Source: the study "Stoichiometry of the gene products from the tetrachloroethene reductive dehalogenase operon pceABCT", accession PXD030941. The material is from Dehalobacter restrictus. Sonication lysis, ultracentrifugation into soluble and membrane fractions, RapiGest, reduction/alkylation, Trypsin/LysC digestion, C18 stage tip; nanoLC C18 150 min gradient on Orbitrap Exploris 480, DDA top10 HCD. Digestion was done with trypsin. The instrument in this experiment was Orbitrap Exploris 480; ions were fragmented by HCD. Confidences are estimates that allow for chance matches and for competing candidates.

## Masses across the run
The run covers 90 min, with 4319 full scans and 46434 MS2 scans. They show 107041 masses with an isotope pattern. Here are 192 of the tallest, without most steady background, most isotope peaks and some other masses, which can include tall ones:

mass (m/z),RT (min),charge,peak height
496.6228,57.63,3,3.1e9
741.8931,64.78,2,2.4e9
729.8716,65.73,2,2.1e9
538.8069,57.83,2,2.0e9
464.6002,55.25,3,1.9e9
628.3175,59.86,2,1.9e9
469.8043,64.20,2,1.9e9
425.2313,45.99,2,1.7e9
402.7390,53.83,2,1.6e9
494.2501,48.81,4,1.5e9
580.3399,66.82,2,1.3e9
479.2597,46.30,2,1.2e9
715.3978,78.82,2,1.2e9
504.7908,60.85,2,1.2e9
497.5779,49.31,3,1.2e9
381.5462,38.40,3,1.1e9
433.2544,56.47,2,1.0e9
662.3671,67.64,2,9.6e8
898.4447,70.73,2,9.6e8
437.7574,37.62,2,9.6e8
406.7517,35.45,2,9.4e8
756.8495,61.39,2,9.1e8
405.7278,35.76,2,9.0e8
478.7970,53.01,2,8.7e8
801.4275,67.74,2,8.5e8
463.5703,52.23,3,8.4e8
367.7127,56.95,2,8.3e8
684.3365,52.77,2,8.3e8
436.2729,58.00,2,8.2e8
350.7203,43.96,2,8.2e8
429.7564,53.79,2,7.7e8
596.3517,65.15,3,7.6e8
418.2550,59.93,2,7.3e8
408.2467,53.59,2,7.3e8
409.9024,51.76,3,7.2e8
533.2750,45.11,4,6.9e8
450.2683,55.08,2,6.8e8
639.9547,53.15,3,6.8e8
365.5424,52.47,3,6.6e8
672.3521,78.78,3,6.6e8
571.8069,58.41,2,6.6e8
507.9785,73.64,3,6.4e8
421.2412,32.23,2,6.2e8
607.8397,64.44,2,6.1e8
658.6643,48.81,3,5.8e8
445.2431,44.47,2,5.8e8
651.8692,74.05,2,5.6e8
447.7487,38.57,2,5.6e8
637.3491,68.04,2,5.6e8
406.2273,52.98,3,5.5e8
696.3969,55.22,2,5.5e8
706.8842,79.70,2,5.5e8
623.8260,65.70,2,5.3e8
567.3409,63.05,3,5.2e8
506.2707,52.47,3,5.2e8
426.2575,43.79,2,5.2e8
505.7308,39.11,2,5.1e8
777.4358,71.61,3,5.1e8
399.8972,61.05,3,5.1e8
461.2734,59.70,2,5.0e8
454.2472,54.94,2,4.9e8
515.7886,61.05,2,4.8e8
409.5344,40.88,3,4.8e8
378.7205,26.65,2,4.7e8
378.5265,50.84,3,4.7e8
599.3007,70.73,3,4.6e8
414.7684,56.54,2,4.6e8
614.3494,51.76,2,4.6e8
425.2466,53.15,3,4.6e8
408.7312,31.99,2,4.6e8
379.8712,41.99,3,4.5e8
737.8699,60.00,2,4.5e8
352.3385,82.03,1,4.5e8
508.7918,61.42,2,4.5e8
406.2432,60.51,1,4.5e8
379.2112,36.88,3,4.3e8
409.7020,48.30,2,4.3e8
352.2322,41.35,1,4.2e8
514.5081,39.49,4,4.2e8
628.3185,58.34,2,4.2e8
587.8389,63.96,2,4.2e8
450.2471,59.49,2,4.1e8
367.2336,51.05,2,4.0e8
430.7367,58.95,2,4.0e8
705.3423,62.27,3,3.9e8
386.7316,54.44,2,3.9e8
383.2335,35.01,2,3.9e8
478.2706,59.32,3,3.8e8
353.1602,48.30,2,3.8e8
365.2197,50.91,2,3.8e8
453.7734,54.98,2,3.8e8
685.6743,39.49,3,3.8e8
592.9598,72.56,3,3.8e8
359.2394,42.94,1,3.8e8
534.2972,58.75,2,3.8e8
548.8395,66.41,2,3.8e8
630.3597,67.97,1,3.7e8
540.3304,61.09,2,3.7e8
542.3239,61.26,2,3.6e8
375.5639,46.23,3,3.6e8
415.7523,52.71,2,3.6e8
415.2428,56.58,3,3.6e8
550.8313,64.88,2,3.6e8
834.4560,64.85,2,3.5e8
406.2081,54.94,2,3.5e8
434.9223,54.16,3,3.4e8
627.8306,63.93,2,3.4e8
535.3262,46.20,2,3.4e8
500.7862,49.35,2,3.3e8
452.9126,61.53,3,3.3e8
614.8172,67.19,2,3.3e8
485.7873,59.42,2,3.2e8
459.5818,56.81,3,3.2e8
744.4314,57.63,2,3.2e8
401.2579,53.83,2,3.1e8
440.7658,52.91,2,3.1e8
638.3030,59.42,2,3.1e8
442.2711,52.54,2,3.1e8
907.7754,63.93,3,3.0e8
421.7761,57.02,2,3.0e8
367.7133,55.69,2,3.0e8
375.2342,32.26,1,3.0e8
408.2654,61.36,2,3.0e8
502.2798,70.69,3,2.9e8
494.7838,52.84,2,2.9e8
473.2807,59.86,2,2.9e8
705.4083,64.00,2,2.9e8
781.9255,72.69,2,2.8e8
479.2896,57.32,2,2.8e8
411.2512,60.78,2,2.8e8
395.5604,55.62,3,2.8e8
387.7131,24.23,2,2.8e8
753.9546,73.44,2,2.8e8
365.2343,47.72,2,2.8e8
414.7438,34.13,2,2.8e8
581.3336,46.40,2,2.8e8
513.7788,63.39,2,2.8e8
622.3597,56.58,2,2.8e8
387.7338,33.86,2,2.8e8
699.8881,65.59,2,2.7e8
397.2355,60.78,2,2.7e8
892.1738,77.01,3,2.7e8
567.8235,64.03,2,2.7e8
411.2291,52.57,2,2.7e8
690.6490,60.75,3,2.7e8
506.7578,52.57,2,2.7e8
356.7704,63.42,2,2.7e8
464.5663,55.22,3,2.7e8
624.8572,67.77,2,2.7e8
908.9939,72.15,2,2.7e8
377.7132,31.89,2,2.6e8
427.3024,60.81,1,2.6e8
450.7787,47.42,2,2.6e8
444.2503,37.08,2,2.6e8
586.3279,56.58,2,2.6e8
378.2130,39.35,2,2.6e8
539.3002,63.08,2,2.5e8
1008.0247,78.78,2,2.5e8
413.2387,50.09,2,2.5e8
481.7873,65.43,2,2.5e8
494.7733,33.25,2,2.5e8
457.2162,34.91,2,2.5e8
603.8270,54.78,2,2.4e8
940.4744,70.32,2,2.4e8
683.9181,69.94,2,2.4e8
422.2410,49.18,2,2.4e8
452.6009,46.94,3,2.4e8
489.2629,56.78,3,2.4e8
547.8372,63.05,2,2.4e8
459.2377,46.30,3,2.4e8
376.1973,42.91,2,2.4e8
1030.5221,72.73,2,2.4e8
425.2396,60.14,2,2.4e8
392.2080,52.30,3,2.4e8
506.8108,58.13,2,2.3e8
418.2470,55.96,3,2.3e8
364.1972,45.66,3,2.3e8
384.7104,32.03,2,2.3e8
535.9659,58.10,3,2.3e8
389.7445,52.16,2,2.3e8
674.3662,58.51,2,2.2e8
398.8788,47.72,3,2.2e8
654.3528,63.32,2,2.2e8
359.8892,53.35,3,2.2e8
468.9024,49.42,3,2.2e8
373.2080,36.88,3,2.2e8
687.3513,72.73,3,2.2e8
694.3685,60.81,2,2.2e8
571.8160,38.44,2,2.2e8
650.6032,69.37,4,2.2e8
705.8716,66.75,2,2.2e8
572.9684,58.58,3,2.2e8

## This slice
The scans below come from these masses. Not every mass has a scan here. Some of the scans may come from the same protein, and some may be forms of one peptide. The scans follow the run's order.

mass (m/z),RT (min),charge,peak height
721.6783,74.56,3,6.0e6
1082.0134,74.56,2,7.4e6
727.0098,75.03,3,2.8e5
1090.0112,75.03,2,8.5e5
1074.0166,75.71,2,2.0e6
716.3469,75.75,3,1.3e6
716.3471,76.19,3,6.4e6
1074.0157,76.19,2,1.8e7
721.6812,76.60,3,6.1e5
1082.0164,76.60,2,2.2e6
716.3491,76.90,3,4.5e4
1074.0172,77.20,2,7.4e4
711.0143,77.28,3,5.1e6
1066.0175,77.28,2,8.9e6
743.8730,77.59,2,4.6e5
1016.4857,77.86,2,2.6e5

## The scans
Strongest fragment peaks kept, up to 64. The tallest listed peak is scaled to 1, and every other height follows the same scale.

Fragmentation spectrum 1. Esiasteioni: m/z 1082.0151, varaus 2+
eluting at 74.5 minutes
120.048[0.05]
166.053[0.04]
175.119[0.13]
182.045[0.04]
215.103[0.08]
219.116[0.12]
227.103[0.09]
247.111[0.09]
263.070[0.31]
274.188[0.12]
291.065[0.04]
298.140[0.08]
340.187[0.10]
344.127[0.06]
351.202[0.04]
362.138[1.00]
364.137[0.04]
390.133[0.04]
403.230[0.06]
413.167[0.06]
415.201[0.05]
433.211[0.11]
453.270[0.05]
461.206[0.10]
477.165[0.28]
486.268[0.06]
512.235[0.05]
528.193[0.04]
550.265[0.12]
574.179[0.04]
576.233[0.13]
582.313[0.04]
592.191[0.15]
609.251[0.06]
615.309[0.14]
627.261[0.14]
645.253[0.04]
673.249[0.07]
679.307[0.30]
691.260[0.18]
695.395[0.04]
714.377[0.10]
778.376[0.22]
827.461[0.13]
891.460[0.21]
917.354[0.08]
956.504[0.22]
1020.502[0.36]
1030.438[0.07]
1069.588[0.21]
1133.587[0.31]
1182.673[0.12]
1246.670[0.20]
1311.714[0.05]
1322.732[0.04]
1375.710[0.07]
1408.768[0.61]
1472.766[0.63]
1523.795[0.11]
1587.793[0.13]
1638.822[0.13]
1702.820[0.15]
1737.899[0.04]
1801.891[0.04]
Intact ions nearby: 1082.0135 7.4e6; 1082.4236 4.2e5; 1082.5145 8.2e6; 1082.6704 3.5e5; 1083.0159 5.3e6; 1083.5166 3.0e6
Proposed sequence: VDM[+15.9949]VDDPELLELVEM[+15.9949]EVR
Conf.: 99%
Protein: Elongation factor Tu (tuf, A0A857DGL7)
Peaks accounted for: {"175.12": "y1", "215.10": "b2", "219.12": "internal-M[+15.9949]V-CO", "227.10": "internal-PE", "247.11": "internal-M[+15.9949]V", "263.07": "internal-DM[+15.9949]", "274.19": "y2", "298.14": "b3-CH4SO", "340.19": "internal-PEL", "344.13": "b3-H2O", "362.14": "b3", "403.23": "y3", "433.21": "a4", "453.27": "internal-PELL", "461.21": "b4", "477.17": "internal-DM[+15.9949]VD", "486.27": "y4-CH4SO", "512.24": "b5-CH4SO", "550.27": "y4", "576.23": "b5", "582.31": "internal-PELLE", "615.31": "y5-CH4SO", "627.26": "b6-CH4SO", "673.25": "b6-H2O", "679.31": "y5", "691.26": "b6", "695.40": "internal-PELLEL", "714.38": "y6-CH4SO", "778.38": "y6", "827.46": "y7-CH4SO", "891.46": "y7", "917.35": "b8", "956.50": "y8-CH4SO", "1020.50": "y8", "1030.44": "b9", "1069.59": "y9-CH4SO", "1133.59": "y9", "1182.67": "y10-CH4SO", "1246.67": "y10", "1311.71": "y11-CH4SO", "1375.71": "y11", "1408.77": "y12-CH4SO", "1472.77": "y12", "1523.80": "y13-CH4SO", "1587.79": "y13", "1638.82": "y14-CH4SO", "1702.82": "y14", "1737.90": "y15-CH4SO", "1801.89": "y15"}

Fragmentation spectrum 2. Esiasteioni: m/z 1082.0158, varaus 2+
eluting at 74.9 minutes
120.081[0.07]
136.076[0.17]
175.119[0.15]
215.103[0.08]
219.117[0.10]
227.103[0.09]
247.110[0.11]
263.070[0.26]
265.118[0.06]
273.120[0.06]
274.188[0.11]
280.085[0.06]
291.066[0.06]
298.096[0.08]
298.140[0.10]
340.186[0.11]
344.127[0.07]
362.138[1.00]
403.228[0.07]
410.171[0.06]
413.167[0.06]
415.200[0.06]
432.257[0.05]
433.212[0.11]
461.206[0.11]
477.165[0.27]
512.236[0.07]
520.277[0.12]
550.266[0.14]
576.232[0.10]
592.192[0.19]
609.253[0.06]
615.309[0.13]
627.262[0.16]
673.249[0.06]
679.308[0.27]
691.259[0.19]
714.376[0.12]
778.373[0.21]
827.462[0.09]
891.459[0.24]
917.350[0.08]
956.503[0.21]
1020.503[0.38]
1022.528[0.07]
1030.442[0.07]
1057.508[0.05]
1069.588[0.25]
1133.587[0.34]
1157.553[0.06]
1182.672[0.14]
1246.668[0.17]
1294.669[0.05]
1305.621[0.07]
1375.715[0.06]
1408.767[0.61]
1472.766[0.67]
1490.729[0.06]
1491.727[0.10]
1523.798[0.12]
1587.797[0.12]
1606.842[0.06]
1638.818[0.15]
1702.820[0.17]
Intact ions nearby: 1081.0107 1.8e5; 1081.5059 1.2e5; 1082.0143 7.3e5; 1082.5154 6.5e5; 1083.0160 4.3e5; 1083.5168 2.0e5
Same precursor as scan 1 and at about the same time. The peaks in common include that scan's y7, y8, y9, y10, y11, y12, y13 and y14.
Proposed sequence: VDM[+15.9949]VDDPELLELVEM[+15.9949]EVR
Conf.: 99%
Protein: Elongation factor Tu (tuf, A0A857DGL7)
Peaks accounted for: {"175.12": "y1", "215.10": "b2", "219.12": "internal-M[+15.9949]V-CO", "227.10": "internal-PE", "247.11": "internal-M[+15.9949]V", "263.07": "internal-DM[+15.9949]", "274.19": "y2", "298.14": "b3-CH4SO", "340.19": "internal-PEL", "344.13": "b3-H2O", "362.14": "b3", "403.23": "y3", "433.21": "a4", "461.21": "b4", "477.17": "internal-DM[+15.9949]VD", "512.24": "b5-CH4SO", "550.27": "y4", "576.23": "b5", "615.31": "y5-CH4SO", "627.26": "b6-CH4SO", "673.25": "b6-H2O", "679.31": "y5", "691.26": "b6", "714.38": "y6-CH4SO", "778.37": "y6", "827.46": "y7-CH4SO", "891.46": "y7", "917.35": "b8", "956.50": "y8-CH4SO", "1020.50": "y8", "1030.44": "b9", "1069.59": "y9-CH4SO", "1133.59": "y9", "1182.67": "y10-CH4SO", "1246.67": "y10", "1375.72": "y11", "1408.77": "y12-CH4SO", "1472.77": "y12", "1523.80": "y13-CH4SO", "1587.80": "y13", "1638.82": "y14-CH4SO", "1702.82": "y14"}

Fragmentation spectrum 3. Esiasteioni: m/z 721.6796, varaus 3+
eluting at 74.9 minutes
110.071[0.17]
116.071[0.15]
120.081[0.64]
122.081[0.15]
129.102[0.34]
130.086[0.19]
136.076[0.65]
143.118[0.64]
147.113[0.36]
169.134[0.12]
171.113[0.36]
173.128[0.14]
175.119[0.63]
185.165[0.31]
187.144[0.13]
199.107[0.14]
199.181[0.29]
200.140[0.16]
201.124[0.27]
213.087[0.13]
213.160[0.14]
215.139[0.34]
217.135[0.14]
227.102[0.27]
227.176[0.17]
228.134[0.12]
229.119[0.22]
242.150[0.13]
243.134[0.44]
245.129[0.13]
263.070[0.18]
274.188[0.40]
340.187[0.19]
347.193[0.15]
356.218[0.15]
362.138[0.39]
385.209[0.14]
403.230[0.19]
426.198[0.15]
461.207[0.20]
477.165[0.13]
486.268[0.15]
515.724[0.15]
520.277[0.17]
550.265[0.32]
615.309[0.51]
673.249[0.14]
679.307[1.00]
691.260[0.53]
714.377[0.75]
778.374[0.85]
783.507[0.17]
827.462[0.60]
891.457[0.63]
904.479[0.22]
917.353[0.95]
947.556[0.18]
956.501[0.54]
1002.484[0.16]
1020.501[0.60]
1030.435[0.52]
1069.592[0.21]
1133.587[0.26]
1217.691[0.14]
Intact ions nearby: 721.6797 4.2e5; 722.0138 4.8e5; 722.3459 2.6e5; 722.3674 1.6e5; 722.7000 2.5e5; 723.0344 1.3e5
Same neutral mass as scan 2, at another charge and at about the same time. Recurring here: scan 2's y2, y3, y4, y5, y6, y7, y8 and y9.
Proposed sequence: VDM[+15.9949]VDDPELLELVEM[+15.9949]EVR
Conf.: 99%
Protein: Elongation factor Tu (tuf, A0A857DGL7)
Peaks accounted for: {"175.12": "y1", "274.19": "y2", "340.19": "internal-PEL", "356.22": "internal-ELL", "362.14": "b3", "403.23": "y3", "461.21": "b4", "477.17": "internal-DM[+15.9949]VD", "486.27": "y4-CH4SO", "550.27": "y4", "615.31": "y5-CH4SO", "673.25": "b6-H2O", "679.31": "y5", "691.26": "b6", "714.38": "y6-CH4SO", "778.37": "y6", "827.46": "y7-CH4SO", "891.46": "y7", "917.35": "b8", "956.50": "y8-CH4SO", "1002.48": "y8-H2O", "1020.50": "y8", "1030.44": "b9", "1069.59": "y9-CH4SO", "1133.59": "y9"}

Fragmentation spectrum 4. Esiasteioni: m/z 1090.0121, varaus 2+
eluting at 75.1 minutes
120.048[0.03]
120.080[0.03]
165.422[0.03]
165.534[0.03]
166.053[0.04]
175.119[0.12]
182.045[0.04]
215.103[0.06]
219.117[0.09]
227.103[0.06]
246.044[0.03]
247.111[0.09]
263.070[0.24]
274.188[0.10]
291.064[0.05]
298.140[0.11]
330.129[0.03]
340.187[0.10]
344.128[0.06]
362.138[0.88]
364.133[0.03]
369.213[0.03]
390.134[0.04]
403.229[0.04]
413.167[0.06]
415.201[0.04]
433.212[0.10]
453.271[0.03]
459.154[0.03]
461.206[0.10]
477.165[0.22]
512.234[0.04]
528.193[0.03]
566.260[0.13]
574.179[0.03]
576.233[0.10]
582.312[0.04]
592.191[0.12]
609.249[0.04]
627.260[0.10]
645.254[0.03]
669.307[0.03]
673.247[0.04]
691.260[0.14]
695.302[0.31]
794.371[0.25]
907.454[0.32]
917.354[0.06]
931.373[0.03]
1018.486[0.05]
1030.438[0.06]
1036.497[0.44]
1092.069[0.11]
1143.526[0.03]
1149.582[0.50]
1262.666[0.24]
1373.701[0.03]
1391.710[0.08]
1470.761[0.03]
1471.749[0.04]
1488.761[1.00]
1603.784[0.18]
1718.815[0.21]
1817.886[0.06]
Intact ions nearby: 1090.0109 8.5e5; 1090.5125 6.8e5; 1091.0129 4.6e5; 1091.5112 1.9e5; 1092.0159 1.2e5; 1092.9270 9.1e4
Relative to scan 2, the neutral mass is about 15.99 Da heavier. The peaks in common include scan 2's b4, b5, b6, b8, b9, y1, y2 and y3. Moved by the same mass: that scan's y4 to 566.26, y5 to 695.30, y6 to 794.37, y7 to 907.45, y8 to 1036.50.
Proposed sequence: VDM[+15.9949]VDDPELLELVEM[+31.9898]EVR
Conf.: 90%
Protein: Elongation factor Tu (tuf, A0A857DGL7)
Peaks accounted for: {"175.12": "y1", "215.10": "b2", "219.12": "internal-M[+15.9949]V-CO", "227.10": "internal-PE", "247.11": "internal-M[+15.9949]V", "263.07": "internal-DM[+15.9949]", "274.19": "y2", "298.14": "b3-CH4SO", "330.13": "internal-VDD", "340.19": "internal-PEL", "344.13": "b3-H2O", "362.14": "b3", "403.23": "y3", "433.21": "a4", "453.27": "internal-PELL", "461.21": "b4", "477.17": "internal-DM[+15.9949]VD", "512.23": "b5-CH4SO", "566.26": "y4", "576.23": "b5", "582.31": "internal-PELLE", "627.26": "b6-CH4SO", "673.25": "b6-H2O", "691.26": "b6", "695.30": "y5", "794.37": "y6", "907.45": "y7", "917.35": "b8", "1018.49": "y8-H2O", "1030.44": "b9", "1036.50": "y8", "1143.53": "b10", "1149.58": "y9", "1262.67": "y10", "1373.70": "y11-H2O", "1391.71": "y11", "1470.76": "y12-H2O", "1488.76": "y12", "1603.78": "y13", "1718.82": "y14", "1817.89": "y15"}

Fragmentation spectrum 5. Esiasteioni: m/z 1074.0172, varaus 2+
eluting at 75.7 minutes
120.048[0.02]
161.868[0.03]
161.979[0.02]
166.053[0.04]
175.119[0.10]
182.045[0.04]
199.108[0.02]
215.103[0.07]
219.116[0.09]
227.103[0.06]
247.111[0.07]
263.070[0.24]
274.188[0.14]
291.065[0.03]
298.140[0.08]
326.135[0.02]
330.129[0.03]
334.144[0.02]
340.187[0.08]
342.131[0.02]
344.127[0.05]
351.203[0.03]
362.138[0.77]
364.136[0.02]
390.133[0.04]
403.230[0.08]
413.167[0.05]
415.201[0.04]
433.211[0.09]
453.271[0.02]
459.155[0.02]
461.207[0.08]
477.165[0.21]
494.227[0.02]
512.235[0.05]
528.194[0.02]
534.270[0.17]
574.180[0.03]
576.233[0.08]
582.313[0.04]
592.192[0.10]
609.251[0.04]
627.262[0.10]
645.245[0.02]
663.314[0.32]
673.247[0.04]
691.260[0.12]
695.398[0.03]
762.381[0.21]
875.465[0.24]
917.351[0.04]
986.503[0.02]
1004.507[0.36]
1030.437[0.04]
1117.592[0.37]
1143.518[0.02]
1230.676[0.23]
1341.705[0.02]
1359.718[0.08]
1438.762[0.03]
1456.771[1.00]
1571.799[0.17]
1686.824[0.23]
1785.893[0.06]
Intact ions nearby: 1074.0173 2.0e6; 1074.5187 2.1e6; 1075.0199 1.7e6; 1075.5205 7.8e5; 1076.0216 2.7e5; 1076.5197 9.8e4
Against scan 1, the neutral mass is about 16.00 Da lighter. The peaks in common include scan 1's b4, b5, b6, b8, b9, y1, y2 and y3. Moved by the same mass: that scan's y4 to 534.27, y5 to 663.31, y6 to 762.38, y7 to 875.47, y8 to 1004.51.
Proposed sequence: VDM[+15.9949]VDDPELLELVEMEVR
Conf.: 99%
Protein: Elongation factor Tu (tuf, A0A857DGL7)
Peaks accounted for: {"175.12": "y1", "199.11": "internal-PE-CO", "215.10": "b2", "219.12": "internal-M[+15.9949]V-CO", "227.10": "internal-PE", "247.11": "internal-M[+15.9949]V", "263.07": "internal-DM[+15.9949]", "274.19": "y2", "298.14": "b3-CH4SO", "330.13": "internal-VDD", "334.14": "a3", "340.19": "internal-PEL", "342.13": "internal-DPE", "344.13": "b3-H2O", "362.14": "b3", "390.13": "internal-EME", "403.23": "y3", "433.21": "a4", "453.27": "internal-PELL", "461.21": "b4", "477.17": "internal-DM[+15.9949]VD", "512.24": "b5-CH4SO", "534.27": "y4", "576.23": "b5", "582.31": "internal-PELLE", "627.26": "b6-CH4SO", "663.31": "y5", "673.25": "b6-H2O", "691.26": "b6", "695.40": "internal-PELLEL", "762.38": "y6", "875.47": "y7", "917.35": "b8", "986.50": "y8-H2O", "1004.51": "y8", "1030.44": "b9", "1117.59": "y9", "1143.52": "b10", "1230.68": "y10", "1341.71": "y11-H2O", "1359.72": "y11", "1438.76": "y12-H2O", "1456.77": "y12", "1571.80": "y13", "1686.82": "y14", "1785.89": "y15"}

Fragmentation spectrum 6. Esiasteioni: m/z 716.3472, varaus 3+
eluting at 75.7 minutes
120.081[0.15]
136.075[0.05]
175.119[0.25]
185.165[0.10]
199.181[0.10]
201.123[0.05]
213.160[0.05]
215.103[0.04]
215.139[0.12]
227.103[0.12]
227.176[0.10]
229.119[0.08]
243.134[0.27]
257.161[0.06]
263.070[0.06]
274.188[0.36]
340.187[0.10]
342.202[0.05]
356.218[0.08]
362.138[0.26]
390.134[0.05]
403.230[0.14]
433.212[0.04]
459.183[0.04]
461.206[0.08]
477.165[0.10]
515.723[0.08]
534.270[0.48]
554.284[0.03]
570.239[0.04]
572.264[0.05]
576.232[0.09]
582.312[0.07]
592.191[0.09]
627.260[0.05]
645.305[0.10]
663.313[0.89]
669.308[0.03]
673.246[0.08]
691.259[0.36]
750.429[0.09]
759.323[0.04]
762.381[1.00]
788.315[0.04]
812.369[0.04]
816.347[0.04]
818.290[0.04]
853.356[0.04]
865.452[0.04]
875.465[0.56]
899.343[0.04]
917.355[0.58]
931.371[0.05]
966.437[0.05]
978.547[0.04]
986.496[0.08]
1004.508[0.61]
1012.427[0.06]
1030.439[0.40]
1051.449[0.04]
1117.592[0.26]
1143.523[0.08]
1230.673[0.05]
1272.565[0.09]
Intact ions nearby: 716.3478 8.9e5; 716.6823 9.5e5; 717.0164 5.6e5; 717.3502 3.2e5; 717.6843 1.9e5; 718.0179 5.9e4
The same neutral mass as scan 5, at another charge and at about the same time. The peaks in common include scan 5's y3, y4, y5, y6, y7, y8, y9 and y10.
Proposed sequence: VDM[+15.9949]VDDPELLELVEMEVR
Conf.: 99%
Protein: Elongation factor Tu (tuf, A0A857DGL7)
Peaks accounted for: {"175.12": "y1", "185.17": "internal-LV-CO", "199.18": "internal-LL-CO", "201.12": "internal-VE-CO", "213.16": "internal-LV", "215.10": "b2", "215.14": "internal-EL-CO", "227.10": "internal-PE", "227.18": "internal-LL", "229.12": "internal-VE", "243.13": "internal-EL", "257.16": "y2-NH3", "263.07": "internal-DM[+15.9949]", "274.19": "y2", "340.19": "internal-PEL", "342.20": "internal-ELV", "356.22": "internal-ELL", "362.14": "b3", "390.13": "internal-EME", "403.23": "y3", "433.21": "a4", "461.21": "b4", "477.17": "internal-DM[+15.9949]VD", "534.27": "y4", "576.23": "b5", "582.31": "internal-PELLE", "627.26": "b6-CH4SO", "645.31": "y5-H2O", "663.31": "y5", "673.25": "b6-H2O", "691.26": "b6", "762.38": "y6", "788.32": "b7", "853.36": "b8-CH4SO", "875.47": "y7", "899.34": "b8-H2O", "917.36": "b8", "966.44": "b9-CH4SO", "986.50": "y8-H2O", "1004.51": "y8", "1012.43": "b9-H2O", "1030.44": "b9", "1117.59": "y9", "1143.52": "b10", "1230.67": "y10", "1272.57": "b11"}

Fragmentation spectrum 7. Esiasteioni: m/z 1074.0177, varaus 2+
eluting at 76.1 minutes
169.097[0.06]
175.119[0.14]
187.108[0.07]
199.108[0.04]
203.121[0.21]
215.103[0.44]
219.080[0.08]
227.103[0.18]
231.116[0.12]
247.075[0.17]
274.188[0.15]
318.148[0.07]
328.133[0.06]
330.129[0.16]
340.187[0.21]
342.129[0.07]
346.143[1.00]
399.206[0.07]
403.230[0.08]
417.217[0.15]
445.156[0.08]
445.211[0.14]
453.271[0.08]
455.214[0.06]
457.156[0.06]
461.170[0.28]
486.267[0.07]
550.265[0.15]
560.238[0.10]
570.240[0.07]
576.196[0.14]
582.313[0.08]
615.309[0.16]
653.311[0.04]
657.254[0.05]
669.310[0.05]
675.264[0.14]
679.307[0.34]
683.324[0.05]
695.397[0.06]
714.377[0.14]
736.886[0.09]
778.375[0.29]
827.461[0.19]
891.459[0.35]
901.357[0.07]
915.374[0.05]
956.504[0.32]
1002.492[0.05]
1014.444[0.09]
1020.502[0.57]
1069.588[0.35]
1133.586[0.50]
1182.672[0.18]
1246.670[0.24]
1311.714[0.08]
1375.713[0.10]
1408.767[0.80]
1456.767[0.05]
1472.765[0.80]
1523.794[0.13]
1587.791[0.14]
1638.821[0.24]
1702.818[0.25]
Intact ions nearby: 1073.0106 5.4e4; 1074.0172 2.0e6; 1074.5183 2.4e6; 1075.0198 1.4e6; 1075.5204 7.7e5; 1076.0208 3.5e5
The same precursor as scan 5 and at about the same time. A modification may sit on another residue here, which would move the fragments between the two sites. The peaks in common include that scan's b2, y1, y2 and y3.
Proposed sequence: VDMVDDPELLELVEM[+15.9949]EVR
Conf.: 99%
Protein: Elongation factor Tu (tuf, A0A857DGL7)
Peaks accounted for: {"175.12": "y1", "187.11": "a2", "199.11": "internal-PE-CO", "203.12": "internal-MV-CO", "215.10": "b2", "219.08": "internal-DM-CO", "227.10": "internal-PE", "231.12": "internal-MV", "247.08": "internal-DM", "274.19": "y2", "318.15": "a3", "328.13": "b3-H2O", "330.13": "internal-VDD", "340.19": "internal-PEL", "342.13": "internal-DPE", "346.14": "b3", "403.23": "y3", "417.22": "a4", "445.21": "b4", "453.27": "internal-PELL", "455.21": "internal-DPEL", "457.16": "internal-DDPE", "461.17": "internal-DMVD", "486.27": "y4-CH4SO", "550.27": "y4", "560.24": "b5", "582.31": "internal-PELLE", "615.31": "y5-CH4SO", "657.25": "b6-H2O", "675.26": "b6", "679.31": "y5", "695.40": "internal-PELLEL", "714.38": "y6-CH4SO", "736.89": "y12²⁺", "778.38": "y6", "827.46": "y7-CH4SO", "891.46": "y7", "901.36": "b8", "956.50": "y8-CH4SO", "1002.49": "y8-H2O", "1014.44": "b9", "1020.50": "y8", "1069.59": "y9-CH4SO", "1133.59": "y9", "1182.67": "y10-CH4SO", "1246.67": "y10", "1311.71": "y11-CH4SO", "1375.71": "y11", "1408.77": "y12-CH4SO", "1472.77": "y12", "1523.79": "y13-CH4SO", "1587.79": "y13", "1638.82": "y14-CH4SO", "1702.82": "y14"}

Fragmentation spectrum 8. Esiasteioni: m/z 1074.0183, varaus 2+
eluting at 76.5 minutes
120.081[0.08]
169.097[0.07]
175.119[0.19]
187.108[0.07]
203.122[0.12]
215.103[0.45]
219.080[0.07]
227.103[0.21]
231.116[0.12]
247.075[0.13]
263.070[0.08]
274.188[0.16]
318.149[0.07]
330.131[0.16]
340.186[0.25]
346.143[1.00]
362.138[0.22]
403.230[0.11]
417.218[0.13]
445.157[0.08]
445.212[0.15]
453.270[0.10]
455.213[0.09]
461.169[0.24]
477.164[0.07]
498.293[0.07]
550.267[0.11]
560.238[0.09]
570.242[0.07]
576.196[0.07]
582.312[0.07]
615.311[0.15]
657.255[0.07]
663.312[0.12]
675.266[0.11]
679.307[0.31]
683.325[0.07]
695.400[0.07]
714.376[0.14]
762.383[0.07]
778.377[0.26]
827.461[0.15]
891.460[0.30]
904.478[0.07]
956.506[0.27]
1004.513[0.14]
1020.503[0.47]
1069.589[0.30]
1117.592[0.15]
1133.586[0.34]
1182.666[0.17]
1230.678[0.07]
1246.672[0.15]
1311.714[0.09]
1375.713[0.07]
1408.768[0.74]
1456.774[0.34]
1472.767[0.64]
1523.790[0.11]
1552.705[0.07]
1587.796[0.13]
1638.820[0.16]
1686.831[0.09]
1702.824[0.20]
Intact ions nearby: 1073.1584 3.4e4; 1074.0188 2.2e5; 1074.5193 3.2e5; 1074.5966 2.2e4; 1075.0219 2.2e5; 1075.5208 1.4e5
Same precursor as scan 7 and at about the same time. Shared peaks include scan 7's y7, y8, y9, y10, y11, y12, y13 and y14.
Proposed sequence: VDMVDDPELLELVEM[+15.9949]EVR
Conf.: 99%
Protein: Elongation factor Tu (tuf, A0A857DGL7)
Peaks accounted for: {"175.12": "y1", "187.11": "a2", "203.12": "internal-MV-CO", "215.10": "b2", "219.08": "internal-DM-CO", "227.10": "internal-PE", "231.12": "internal-MV", "247.08": "internal-DM", "274.19": "y2", "318.15": "a3", "330.13": "internal-VDD", "340.19": "internal-PEL", "346.14": "b3", "403.23": "y3", "417.22": "a4", "445.21": "b4", "453.27": "internal-PELL", "455.21": "internal-DPEL", "461.17": "internal-DMVD", "550.27": "y4", "560.24": "b5", "582.31": "internal-PELLE", "615.31": "y5-CH4SO", "657.26": "b6-H2O", "675.27": "b6", "679.31": "y5", "695.40": "internal-PELLEL", "714.38": "y6-CH4SO", "778.38": "y6", "827.46": "y7-CH4SO", "891.46": "y7", "956.51": "y8-CH4SO", "1020.50": "y8", "1069.59": "y9-CH4SO", "1133.59": "y9", "1182.67": "y10-CH4SO", "1246.67": "y10", "1311.71": "y11-CH4SO", "1375.71": "y11", "1408.77": "y12-CH4SO", "1472.77": "y12", "1523.79": "y13-CH4SO", "1587.80": "y13", "1638.82": "y14-CH4SO", "1702.82": "y14"}

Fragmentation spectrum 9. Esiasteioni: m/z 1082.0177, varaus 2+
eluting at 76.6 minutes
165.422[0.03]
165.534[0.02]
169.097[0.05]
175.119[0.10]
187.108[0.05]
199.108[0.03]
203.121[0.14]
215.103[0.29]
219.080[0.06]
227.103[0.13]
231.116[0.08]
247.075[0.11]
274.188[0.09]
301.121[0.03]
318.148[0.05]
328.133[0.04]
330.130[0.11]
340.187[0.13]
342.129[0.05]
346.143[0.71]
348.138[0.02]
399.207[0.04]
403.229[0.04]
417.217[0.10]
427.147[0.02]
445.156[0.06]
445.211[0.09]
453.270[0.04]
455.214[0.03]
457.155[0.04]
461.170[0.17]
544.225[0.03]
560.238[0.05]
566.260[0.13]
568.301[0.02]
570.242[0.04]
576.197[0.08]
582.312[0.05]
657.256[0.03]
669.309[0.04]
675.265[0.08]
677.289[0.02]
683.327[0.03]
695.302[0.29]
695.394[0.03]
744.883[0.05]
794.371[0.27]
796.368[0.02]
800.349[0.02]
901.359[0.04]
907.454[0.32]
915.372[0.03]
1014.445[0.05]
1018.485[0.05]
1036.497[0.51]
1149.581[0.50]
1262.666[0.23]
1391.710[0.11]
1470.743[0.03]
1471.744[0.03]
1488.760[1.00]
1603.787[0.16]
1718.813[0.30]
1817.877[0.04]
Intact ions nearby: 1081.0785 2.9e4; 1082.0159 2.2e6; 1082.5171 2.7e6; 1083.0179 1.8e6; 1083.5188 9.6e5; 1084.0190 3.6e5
Relative to scan 4, the neutral mass is about 15.99 Da lighter. The peaks in common include that scan's y8, y9, y10, y11, y12, y13, y14 and y15. Moved by the same mass: that scan's b3 to 346.14, b4 to 445.21, b5 to 560.24, b6 to 675.27, b8 to 901.36.
Proposed sequence: VDMVDDPELLELVEM[+31.9898]EVR
Conf.: 90%
Protein: Elongation factor Tu (tuf, A0A857DGL7)
Peaks accounted for: {"175.12": "y1", "187.11": "a2", "199.11": "internal-PE-CO", "203.12": "internal-MV-CO", "215.10": "b2", "219.08": "internal-DM-CO", "227.10": "internal-PE", "231.12": "internal-MV", "247.08": "internal-DM", "274.19": "y2", "318.15": "a3", "328.13": "b3-H2O", "330.13": "internal-VDD", "340.19": "internal-PEL", "342.13": "internal-DPE", "346.14": "b3", "403.23": "y3", "417.22": "a4", "445.21": "b4", "453.27": "internal-PELL", "455.21": "internal-DPEL", "457.16": "internal-DDPE", "461.17": "internal-DMVD", "560.24": "b5", "566.26": "y4", "582.31": "internal-PELLE", "657.26": "b6-H2O", "675.27": "b6", "677.29": "y5-H2O", "695.30": "y5", "695.39": "internal-PELLEL", "744.88": "y12²⁺", "794.37": "y6", "901.36": "b8", "907.45": "y7", "1014.45": "b9", "1018.49": "y8-H2O", "1036.50": "y8", "1149.58": "y9", "1262.67": "y10", "1391.71": "y11", "1470.74": "y12-H2O", "1471.74": "y12-NH3", "1488.76": "y12", "1603.79": "y13", "1718.81": "y14", "1817.88": "y15"}

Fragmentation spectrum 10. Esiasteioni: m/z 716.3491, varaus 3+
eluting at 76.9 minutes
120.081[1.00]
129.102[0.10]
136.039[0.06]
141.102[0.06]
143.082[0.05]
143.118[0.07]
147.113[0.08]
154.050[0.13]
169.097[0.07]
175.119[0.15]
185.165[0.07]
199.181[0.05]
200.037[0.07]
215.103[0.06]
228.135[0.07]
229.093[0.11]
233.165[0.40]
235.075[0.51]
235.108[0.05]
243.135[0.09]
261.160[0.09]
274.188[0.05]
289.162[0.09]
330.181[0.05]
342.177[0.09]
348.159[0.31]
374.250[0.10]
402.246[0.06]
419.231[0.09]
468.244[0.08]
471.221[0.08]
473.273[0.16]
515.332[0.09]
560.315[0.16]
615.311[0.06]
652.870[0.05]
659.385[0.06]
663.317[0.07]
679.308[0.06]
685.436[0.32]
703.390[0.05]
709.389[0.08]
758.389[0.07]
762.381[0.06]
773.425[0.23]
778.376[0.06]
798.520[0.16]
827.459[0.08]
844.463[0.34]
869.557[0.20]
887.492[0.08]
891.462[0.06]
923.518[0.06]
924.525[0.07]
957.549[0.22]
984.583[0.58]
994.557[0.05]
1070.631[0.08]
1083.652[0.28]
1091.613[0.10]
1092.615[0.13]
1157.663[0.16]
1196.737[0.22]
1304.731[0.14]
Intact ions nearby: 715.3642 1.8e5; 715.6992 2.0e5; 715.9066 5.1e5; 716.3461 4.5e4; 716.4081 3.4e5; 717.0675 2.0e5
Same neutral mass as scan 8, in a different charge state and at about the same time. The peaks in common include that scan's b2, y1, y2, y5, y6 and y7.
Proposed sequence: VDMVDDPELLELVEM[+15.9949]EVR
Conf.: 90%
Protein: Elongation factor Tu (tuf, A0A857DGL7)
Peaks accounted for: {"175.12": "y1", "215.10": "b2", "274.19": "y2", "615.31": "y5-CH4SO", "679.31": "y5", "778.38": "y6", "827.46": "y7-CH4SO", "891.46": "y7"}

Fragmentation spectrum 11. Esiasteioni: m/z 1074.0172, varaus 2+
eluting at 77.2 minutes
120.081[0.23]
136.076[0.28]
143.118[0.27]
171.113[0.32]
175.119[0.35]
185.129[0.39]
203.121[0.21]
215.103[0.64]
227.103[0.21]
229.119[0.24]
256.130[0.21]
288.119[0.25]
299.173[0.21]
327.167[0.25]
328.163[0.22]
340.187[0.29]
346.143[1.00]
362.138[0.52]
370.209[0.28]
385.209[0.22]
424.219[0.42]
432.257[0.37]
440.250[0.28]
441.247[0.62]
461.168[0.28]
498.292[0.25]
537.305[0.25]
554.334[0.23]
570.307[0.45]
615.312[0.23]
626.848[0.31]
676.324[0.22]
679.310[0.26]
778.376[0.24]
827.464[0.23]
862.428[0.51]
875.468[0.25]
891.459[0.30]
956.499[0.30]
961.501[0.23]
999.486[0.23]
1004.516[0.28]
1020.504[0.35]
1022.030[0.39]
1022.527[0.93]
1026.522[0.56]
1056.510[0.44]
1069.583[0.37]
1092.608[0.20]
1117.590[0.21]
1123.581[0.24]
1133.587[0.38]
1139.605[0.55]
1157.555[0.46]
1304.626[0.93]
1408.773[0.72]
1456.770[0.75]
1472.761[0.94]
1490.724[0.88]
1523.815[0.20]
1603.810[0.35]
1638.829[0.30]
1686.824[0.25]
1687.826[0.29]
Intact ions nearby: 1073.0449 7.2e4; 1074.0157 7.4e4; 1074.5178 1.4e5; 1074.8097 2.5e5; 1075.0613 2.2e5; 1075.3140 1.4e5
Same precursor as scan 7. The peaks in common include scan 7's b3, y1, y5, y6, y7, y8, y9 and y12.
Proposed sequence: VDMVDDPELLELVEM[+15.9949]EVR
Conf.: 99%
Protein: Elongation factor Tu (tuf, A0A857DGL7)
Peaks accounted for: {"175.12": "y1", "215.10": "b2", "346.14": "b3", "615.31": "y5-CH4SO", "679.31": "y5", "778.38": "y6", "827.46": "y7-CH4SO", "891.46": "y7", "956.50": "y8-CH4SO", "1020.50": "y8", "1069.58": "y9-CH4SO", "1133.59": "y9", "1408.77": "y12-CH4SO", "1472.76": "y12", "1638.83": "y14-CH4SO"}

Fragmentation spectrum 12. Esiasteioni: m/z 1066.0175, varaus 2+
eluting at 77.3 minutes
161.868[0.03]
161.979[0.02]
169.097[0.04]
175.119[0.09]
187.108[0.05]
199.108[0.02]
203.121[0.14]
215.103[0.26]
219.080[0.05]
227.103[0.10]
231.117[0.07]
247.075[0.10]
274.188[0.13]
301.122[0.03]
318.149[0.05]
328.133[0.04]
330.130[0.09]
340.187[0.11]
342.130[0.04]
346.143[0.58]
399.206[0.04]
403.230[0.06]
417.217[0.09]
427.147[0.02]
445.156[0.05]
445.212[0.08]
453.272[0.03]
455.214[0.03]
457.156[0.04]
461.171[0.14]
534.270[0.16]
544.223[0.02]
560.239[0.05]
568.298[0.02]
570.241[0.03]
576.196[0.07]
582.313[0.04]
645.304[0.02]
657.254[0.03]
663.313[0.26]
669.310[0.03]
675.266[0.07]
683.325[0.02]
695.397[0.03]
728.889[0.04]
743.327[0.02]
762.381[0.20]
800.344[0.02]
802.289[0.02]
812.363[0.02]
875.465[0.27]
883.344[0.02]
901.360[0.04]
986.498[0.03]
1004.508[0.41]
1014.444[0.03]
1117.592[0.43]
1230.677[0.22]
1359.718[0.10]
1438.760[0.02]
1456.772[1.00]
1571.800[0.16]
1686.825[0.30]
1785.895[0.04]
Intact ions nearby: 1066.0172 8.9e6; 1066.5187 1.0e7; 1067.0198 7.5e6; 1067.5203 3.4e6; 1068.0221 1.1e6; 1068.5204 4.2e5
Compared with scan 6, this peptide measures about 16.00 Da lighter. The peaks in common include that scan's y3, y4, y5, y6, y7, y8, y9 and y10. Moved by the same mass: that scan's b3 to 346.14, b4 to 445.21, b5 to 560.24, b6 to 675.27, b8 to 901.36.
Proposed sequence: VDMVDDPELLELVEMEVR
Conf.: 99%
Protein: Elongation factor Tu (tuf, A0A857DGL7)
Peaks accounted for: {"175.12": "y1", "187.11": "a2", "199.11": "internal-PE-CO", "203.12": "internal-MV-CO", "215.10": "b2", "219.08": "internal-DM-CO", "227.10": "internal-PE", "231.12": "internal-MV", "247.08": "internal-DM", "274.19": "y2", "318.15": "a3", "328.13": "b3-H2O", "330.13": "internal-VDD", "340.19": "internal-PEL", "342.13": "internal-DPE", "346.14": "b3", "403.23": "y3", "417.22": "a4", "445.21": "b4", "453.27": "internal-PELL", "455.21": "internal-DPEL", "457.16": "internal-DDPE", "461.17": "internal-DMVD", "534.27": "y4", "560.24": "b5", "582.31": "internal-PELLE", "645.30": "y5-H2O", "657.25": "b6-H2O", "663.31": "y5", "675.27": "b6", "695.40": "internal-PELLEL", "728.89": "y12²⁺", "762.38": "y6", "875.47": "y7", "883.34": "b8-H2O", "901.36": "b8", "986.50": "y8-H2O", "1004.51": "y8", "1014.44": "b9", "1117.59": "y9", "1230.68": "y10", "1359.72": "y11", "1438.76": "y12-H2O", "1456.77": "y12", "1571.80": "y13", "1686.83": "y14", "1785.90": "y15"}

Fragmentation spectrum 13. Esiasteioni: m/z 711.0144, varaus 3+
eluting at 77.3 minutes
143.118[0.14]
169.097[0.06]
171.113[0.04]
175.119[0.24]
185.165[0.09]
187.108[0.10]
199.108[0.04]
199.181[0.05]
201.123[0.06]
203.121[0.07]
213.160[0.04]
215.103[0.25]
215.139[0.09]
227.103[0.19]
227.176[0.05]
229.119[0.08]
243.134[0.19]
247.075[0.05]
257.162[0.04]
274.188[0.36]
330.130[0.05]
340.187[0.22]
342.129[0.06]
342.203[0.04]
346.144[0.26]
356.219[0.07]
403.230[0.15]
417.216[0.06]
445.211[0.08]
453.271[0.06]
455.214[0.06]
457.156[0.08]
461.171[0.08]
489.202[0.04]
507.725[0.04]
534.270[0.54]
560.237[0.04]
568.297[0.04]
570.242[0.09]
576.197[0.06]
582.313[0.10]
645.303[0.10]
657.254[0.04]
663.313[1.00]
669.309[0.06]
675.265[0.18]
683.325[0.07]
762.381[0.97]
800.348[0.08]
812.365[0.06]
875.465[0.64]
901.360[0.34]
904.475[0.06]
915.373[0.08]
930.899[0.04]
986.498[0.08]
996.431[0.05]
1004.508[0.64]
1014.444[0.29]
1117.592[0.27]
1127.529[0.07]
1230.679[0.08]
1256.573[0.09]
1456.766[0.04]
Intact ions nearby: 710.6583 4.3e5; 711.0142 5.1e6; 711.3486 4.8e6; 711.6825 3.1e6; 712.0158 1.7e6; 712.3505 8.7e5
Same neutral mass as scan 12, in a different charge state and at about the same time. The peaks in common include scan 12's y4, y5, y6, y7, y8, y9, y10 and y12.
Proposed sequence: VDMVDDPELLELVEMEVR
Conf.: 99%
Protein: Elongation factor Tu (tuf, A0A857DGL7)
Peaks accounted for: {"175.12": "y1", "185.17": "internal-LV-CO", "187.11": "a2", "199.11": "internal-PE-CO", "199.18": "internal-LL-CO", "201.12": "internal-VE-CO", "213.16": "internal-LV", "215.10": "b2", "215.14": "internal-EL-CO", "227.10": "internal-PE", "227.18": "internal-LL", "229.12": "internal-VE", "243.13": "internal-EL", "247.08": "internal-DM", "257.16": "y2-NH3", "274.19": "y2", "330.13": "internal-VDD", "340.19": "internal-PEL", "342.13": "internal-DPE", "342.20": "internal-ELV", "346.14": "b3", "356.22": "internal-ELL", "403.23": "y3", "417.22": "a4", "445.21": "b4", "453.27": "internal-PELL", "455.21": "internal-DPEL", "457.16": "internal-DDPE", "461.17": "internal-DMVD", "489.20": "internal-VEME", "534.27": "y4", "560.24": "b5", "582.31": "internal-PELLE", "645.30": "y5-H2O", "657.25": "b6-H2O", "663.31": "y5", "675.27": "b6", "762.38": "y6", "875.47": "y7", "901.36": "b8", "986.50": "y8-H2O", "996.43": "b9-H2O", "1004.51": "y8", "1014.44": "b9", "1117.59": "y9", "1127.53": "b10", "1230.68": "y10", "1256.57": "b11", "1456.77": "y12"}

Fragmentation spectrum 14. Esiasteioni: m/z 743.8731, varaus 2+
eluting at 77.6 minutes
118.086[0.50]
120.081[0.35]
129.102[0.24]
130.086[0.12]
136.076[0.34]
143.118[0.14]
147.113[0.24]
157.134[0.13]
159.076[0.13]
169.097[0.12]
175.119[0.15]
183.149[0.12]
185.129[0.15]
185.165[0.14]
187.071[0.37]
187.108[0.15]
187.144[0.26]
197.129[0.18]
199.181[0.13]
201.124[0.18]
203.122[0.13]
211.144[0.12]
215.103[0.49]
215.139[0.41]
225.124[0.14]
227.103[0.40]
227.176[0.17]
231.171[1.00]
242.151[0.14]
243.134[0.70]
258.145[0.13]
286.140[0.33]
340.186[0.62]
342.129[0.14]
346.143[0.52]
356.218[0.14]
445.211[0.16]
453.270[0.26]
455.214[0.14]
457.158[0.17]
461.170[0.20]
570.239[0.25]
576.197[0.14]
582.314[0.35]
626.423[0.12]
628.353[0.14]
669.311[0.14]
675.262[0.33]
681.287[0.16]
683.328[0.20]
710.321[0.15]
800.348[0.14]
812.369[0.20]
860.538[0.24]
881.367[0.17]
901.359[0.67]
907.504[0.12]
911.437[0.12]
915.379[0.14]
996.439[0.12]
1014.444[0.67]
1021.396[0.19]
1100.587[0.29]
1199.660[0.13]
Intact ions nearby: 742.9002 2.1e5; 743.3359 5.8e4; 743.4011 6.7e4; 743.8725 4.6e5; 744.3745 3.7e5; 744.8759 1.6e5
Compared with scan 12, this peptide measures about 644.29 Da lighter. Shared peaks include that scan's b2, b3, b4, b6, b8 and b9. Shifted by that mass: that scan's y7 to 231.17 (y2 here).
Proposed sequence: VDMVDDPELLELV
Conf.: 99%
Protein: Elongation factor Tu (tuf, A0A857DGL7)
Peaks accounted for: {"118.09": "y1", "187.11": "a2", "215.10": "b2", "231.17": "y2", "340.19": "internal-PEL", "342.13": "internal-DPE", "346.14": "b3", "356.22": "internal-ELL", "445.21": "b4", "453.27": "internal-PELL", "455.21": "internal-DPEL", "457.16": "internal-DDPE", "461.17": "internal-DMVD", "582.31": "internal-PELLE", "675.26": "b6", "901.36": "b8", "996.44": "b9-H2O", "1014.44": "b9"}

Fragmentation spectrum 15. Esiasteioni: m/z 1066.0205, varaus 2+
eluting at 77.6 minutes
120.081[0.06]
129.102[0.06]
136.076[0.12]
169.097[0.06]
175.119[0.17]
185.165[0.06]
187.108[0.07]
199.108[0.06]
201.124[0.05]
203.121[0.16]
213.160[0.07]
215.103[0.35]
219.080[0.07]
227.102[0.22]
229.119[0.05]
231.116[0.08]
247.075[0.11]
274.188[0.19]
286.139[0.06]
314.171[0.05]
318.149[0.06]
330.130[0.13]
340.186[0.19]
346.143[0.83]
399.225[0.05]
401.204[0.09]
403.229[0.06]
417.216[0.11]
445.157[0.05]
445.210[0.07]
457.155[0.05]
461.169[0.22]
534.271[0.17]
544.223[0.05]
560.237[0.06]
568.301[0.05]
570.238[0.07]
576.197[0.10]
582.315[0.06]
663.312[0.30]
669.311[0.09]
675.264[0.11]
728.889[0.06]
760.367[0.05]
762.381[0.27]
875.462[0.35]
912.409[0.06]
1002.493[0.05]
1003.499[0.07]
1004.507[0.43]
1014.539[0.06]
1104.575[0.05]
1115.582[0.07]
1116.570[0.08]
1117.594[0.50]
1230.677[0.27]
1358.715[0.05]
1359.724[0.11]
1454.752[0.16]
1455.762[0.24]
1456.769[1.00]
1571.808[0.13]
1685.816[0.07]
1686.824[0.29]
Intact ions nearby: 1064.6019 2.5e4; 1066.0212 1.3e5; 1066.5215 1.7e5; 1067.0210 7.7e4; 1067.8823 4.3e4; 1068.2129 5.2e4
The same neutral mass as scan 13, at another charge and at about the same time. Shared peaks include scan 13's y4, y5, y6, y7, y8, y9, y10 and y12.
Proposed sequence: VDMVDDPELLELVEMEVR
Conf.: 99%
Protein: Elongation factor Tu (tuf, A0A857DGL7)
Peaks accounted for: {"175.12": "y1", "185.17": "internal-LV-CO", "187.11": "a2", "199.11": "internal-PE-CO", "201.12": "internal-VE-CO", "203.12": "internal-MV-CO", "213.16": "internal-LV", "215.10": "b2", "219.08": "internal-DM-CO", "227.10": "internal-PE", "229.12": "internal-VE", "231.12": "internal-MV", "247.08": "internal-DM", "274.19": "y2", "318.15": "a3", "330.13": "internal-VDD", "340.19": "internal-PEL", "346.14": "b3", "403.23": "y3", "417.22": "a4", "445.21": "b4", "457.16": "internal-DDPE", "461.17": "internal-DMVD", "534.27": "y4", "560.24": "b5", "582.32": "internal-PELLE", "663.31": "y5", "675.26": "b6", "728.89": "y12²⁺", "762.38": "y6", "875.46": "y7", "1004.51": "y8", "1117.59": "y9", "1230.68": "y10", "1359.72": "y11", "1456.77": "y12", "1571.81": "y13", "1686.82": "y14"}

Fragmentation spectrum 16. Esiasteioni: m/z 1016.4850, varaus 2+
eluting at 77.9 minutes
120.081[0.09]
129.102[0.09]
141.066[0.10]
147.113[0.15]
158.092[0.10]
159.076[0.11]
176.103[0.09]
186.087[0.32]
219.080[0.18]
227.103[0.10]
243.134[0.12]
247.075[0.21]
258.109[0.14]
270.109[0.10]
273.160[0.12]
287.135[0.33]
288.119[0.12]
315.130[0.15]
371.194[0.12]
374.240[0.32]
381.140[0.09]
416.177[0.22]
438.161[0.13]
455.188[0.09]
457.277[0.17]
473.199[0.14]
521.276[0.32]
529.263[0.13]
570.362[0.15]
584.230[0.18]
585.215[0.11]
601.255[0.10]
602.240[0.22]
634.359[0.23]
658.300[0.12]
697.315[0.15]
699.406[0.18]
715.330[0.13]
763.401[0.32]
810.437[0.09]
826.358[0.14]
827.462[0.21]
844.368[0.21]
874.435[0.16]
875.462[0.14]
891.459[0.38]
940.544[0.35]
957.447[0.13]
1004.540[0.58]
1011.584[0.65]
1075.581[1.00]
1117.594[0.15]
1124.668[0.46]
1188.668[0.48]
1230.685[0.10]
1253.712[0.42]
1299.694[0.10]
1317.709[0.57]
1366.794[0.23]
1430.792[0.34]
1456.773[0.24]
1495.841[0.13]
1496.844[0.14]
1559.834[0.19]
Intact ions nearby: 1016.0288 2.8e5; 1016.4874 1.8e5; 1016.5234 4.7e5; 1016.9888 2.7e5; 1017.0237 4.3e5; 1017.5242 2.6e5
Relative to scan 12, this peptide measures about 99.06 Da lighter. Shared peaks include scan 12's y7, y9, y10 and y12. Shifted by that mass: scan 12's b3 to 247.08 (b2 here).
Proposed sequence: DMVDDPELLELVEMEVR
Conf.: 70%
Protein: Elongation factor Tu (tuf, A0A857DGL7), if the peptide is right
Peaks accounted for: {"158.09": "y1-NH3", "219.08": "a2", "247.08": "b2", "875.46": "y7", "1117.59": "y9", "1230.69": "y10", "1456.77": "y12"}

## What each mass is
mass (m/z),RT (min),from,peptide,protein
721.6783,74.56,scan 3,VDM[+15.9949]VDDPELLELVEM[+15.9949]EVR,tuf
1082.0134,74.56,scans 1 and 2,VDM[+15.9949]VDDPELLELVEM[+15.9949]EVR,tuf
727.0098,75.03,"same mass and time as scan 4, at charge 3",VDM[+15.9949]VDDPELLELVEM[+31.9898]EVR,tuf
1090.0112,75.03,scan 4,VDM[+15.9949]VDDPELLELVEM[+31.9898]EVR,tuf
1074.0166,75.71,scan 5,VDM[+15.9949]VDDPELLELVEMEVR,tuf
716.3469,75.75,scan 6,VDM[+15.9949]VDDPELLELVEMEVR,tuf
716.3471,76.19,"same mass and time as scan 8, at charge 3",VDMVDDPELLELVEM[+15.9949]EVR,tuf
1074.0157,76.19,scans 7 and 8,VDMVDDPELLELVEM[+15.9949]EVR,tuf
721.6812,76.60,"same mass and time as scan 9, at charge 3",VDMVDDPELLELVEM[+31.9898]EVR,tuf
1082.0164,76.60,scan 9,VDMVDDPELLELVEM[+31.9898]EVR,tuf
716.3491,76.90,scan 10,VDMVDDPELLELVEM[+15.9949]EVR,tuf
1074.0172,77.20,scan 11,VDMVDDPELLELVEM[+15.9949]EVR,tuf
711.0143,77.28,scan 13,VDMVDDPELLELVEMEVR,tuf
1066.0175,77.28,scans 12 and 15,VDMVDDPELLELVEMEVR,tuf
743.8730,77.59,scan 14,VDMVDDPELLELV,tuf
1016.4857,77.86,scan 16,DMVDDPELLELVEMEVR (uncertain),"tuf, if the peptide is right"

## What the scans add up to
- Scans 1, 2, 3, 4, 5, 6, 7, 8, 9, 10, 11, 12, 13, 14 and 15: 2 peptides of Elongation factor Tu (tuf, A0A857DGL7). These scans cover residues 138-155 of its 400 residues. Scan 16 may belong here too.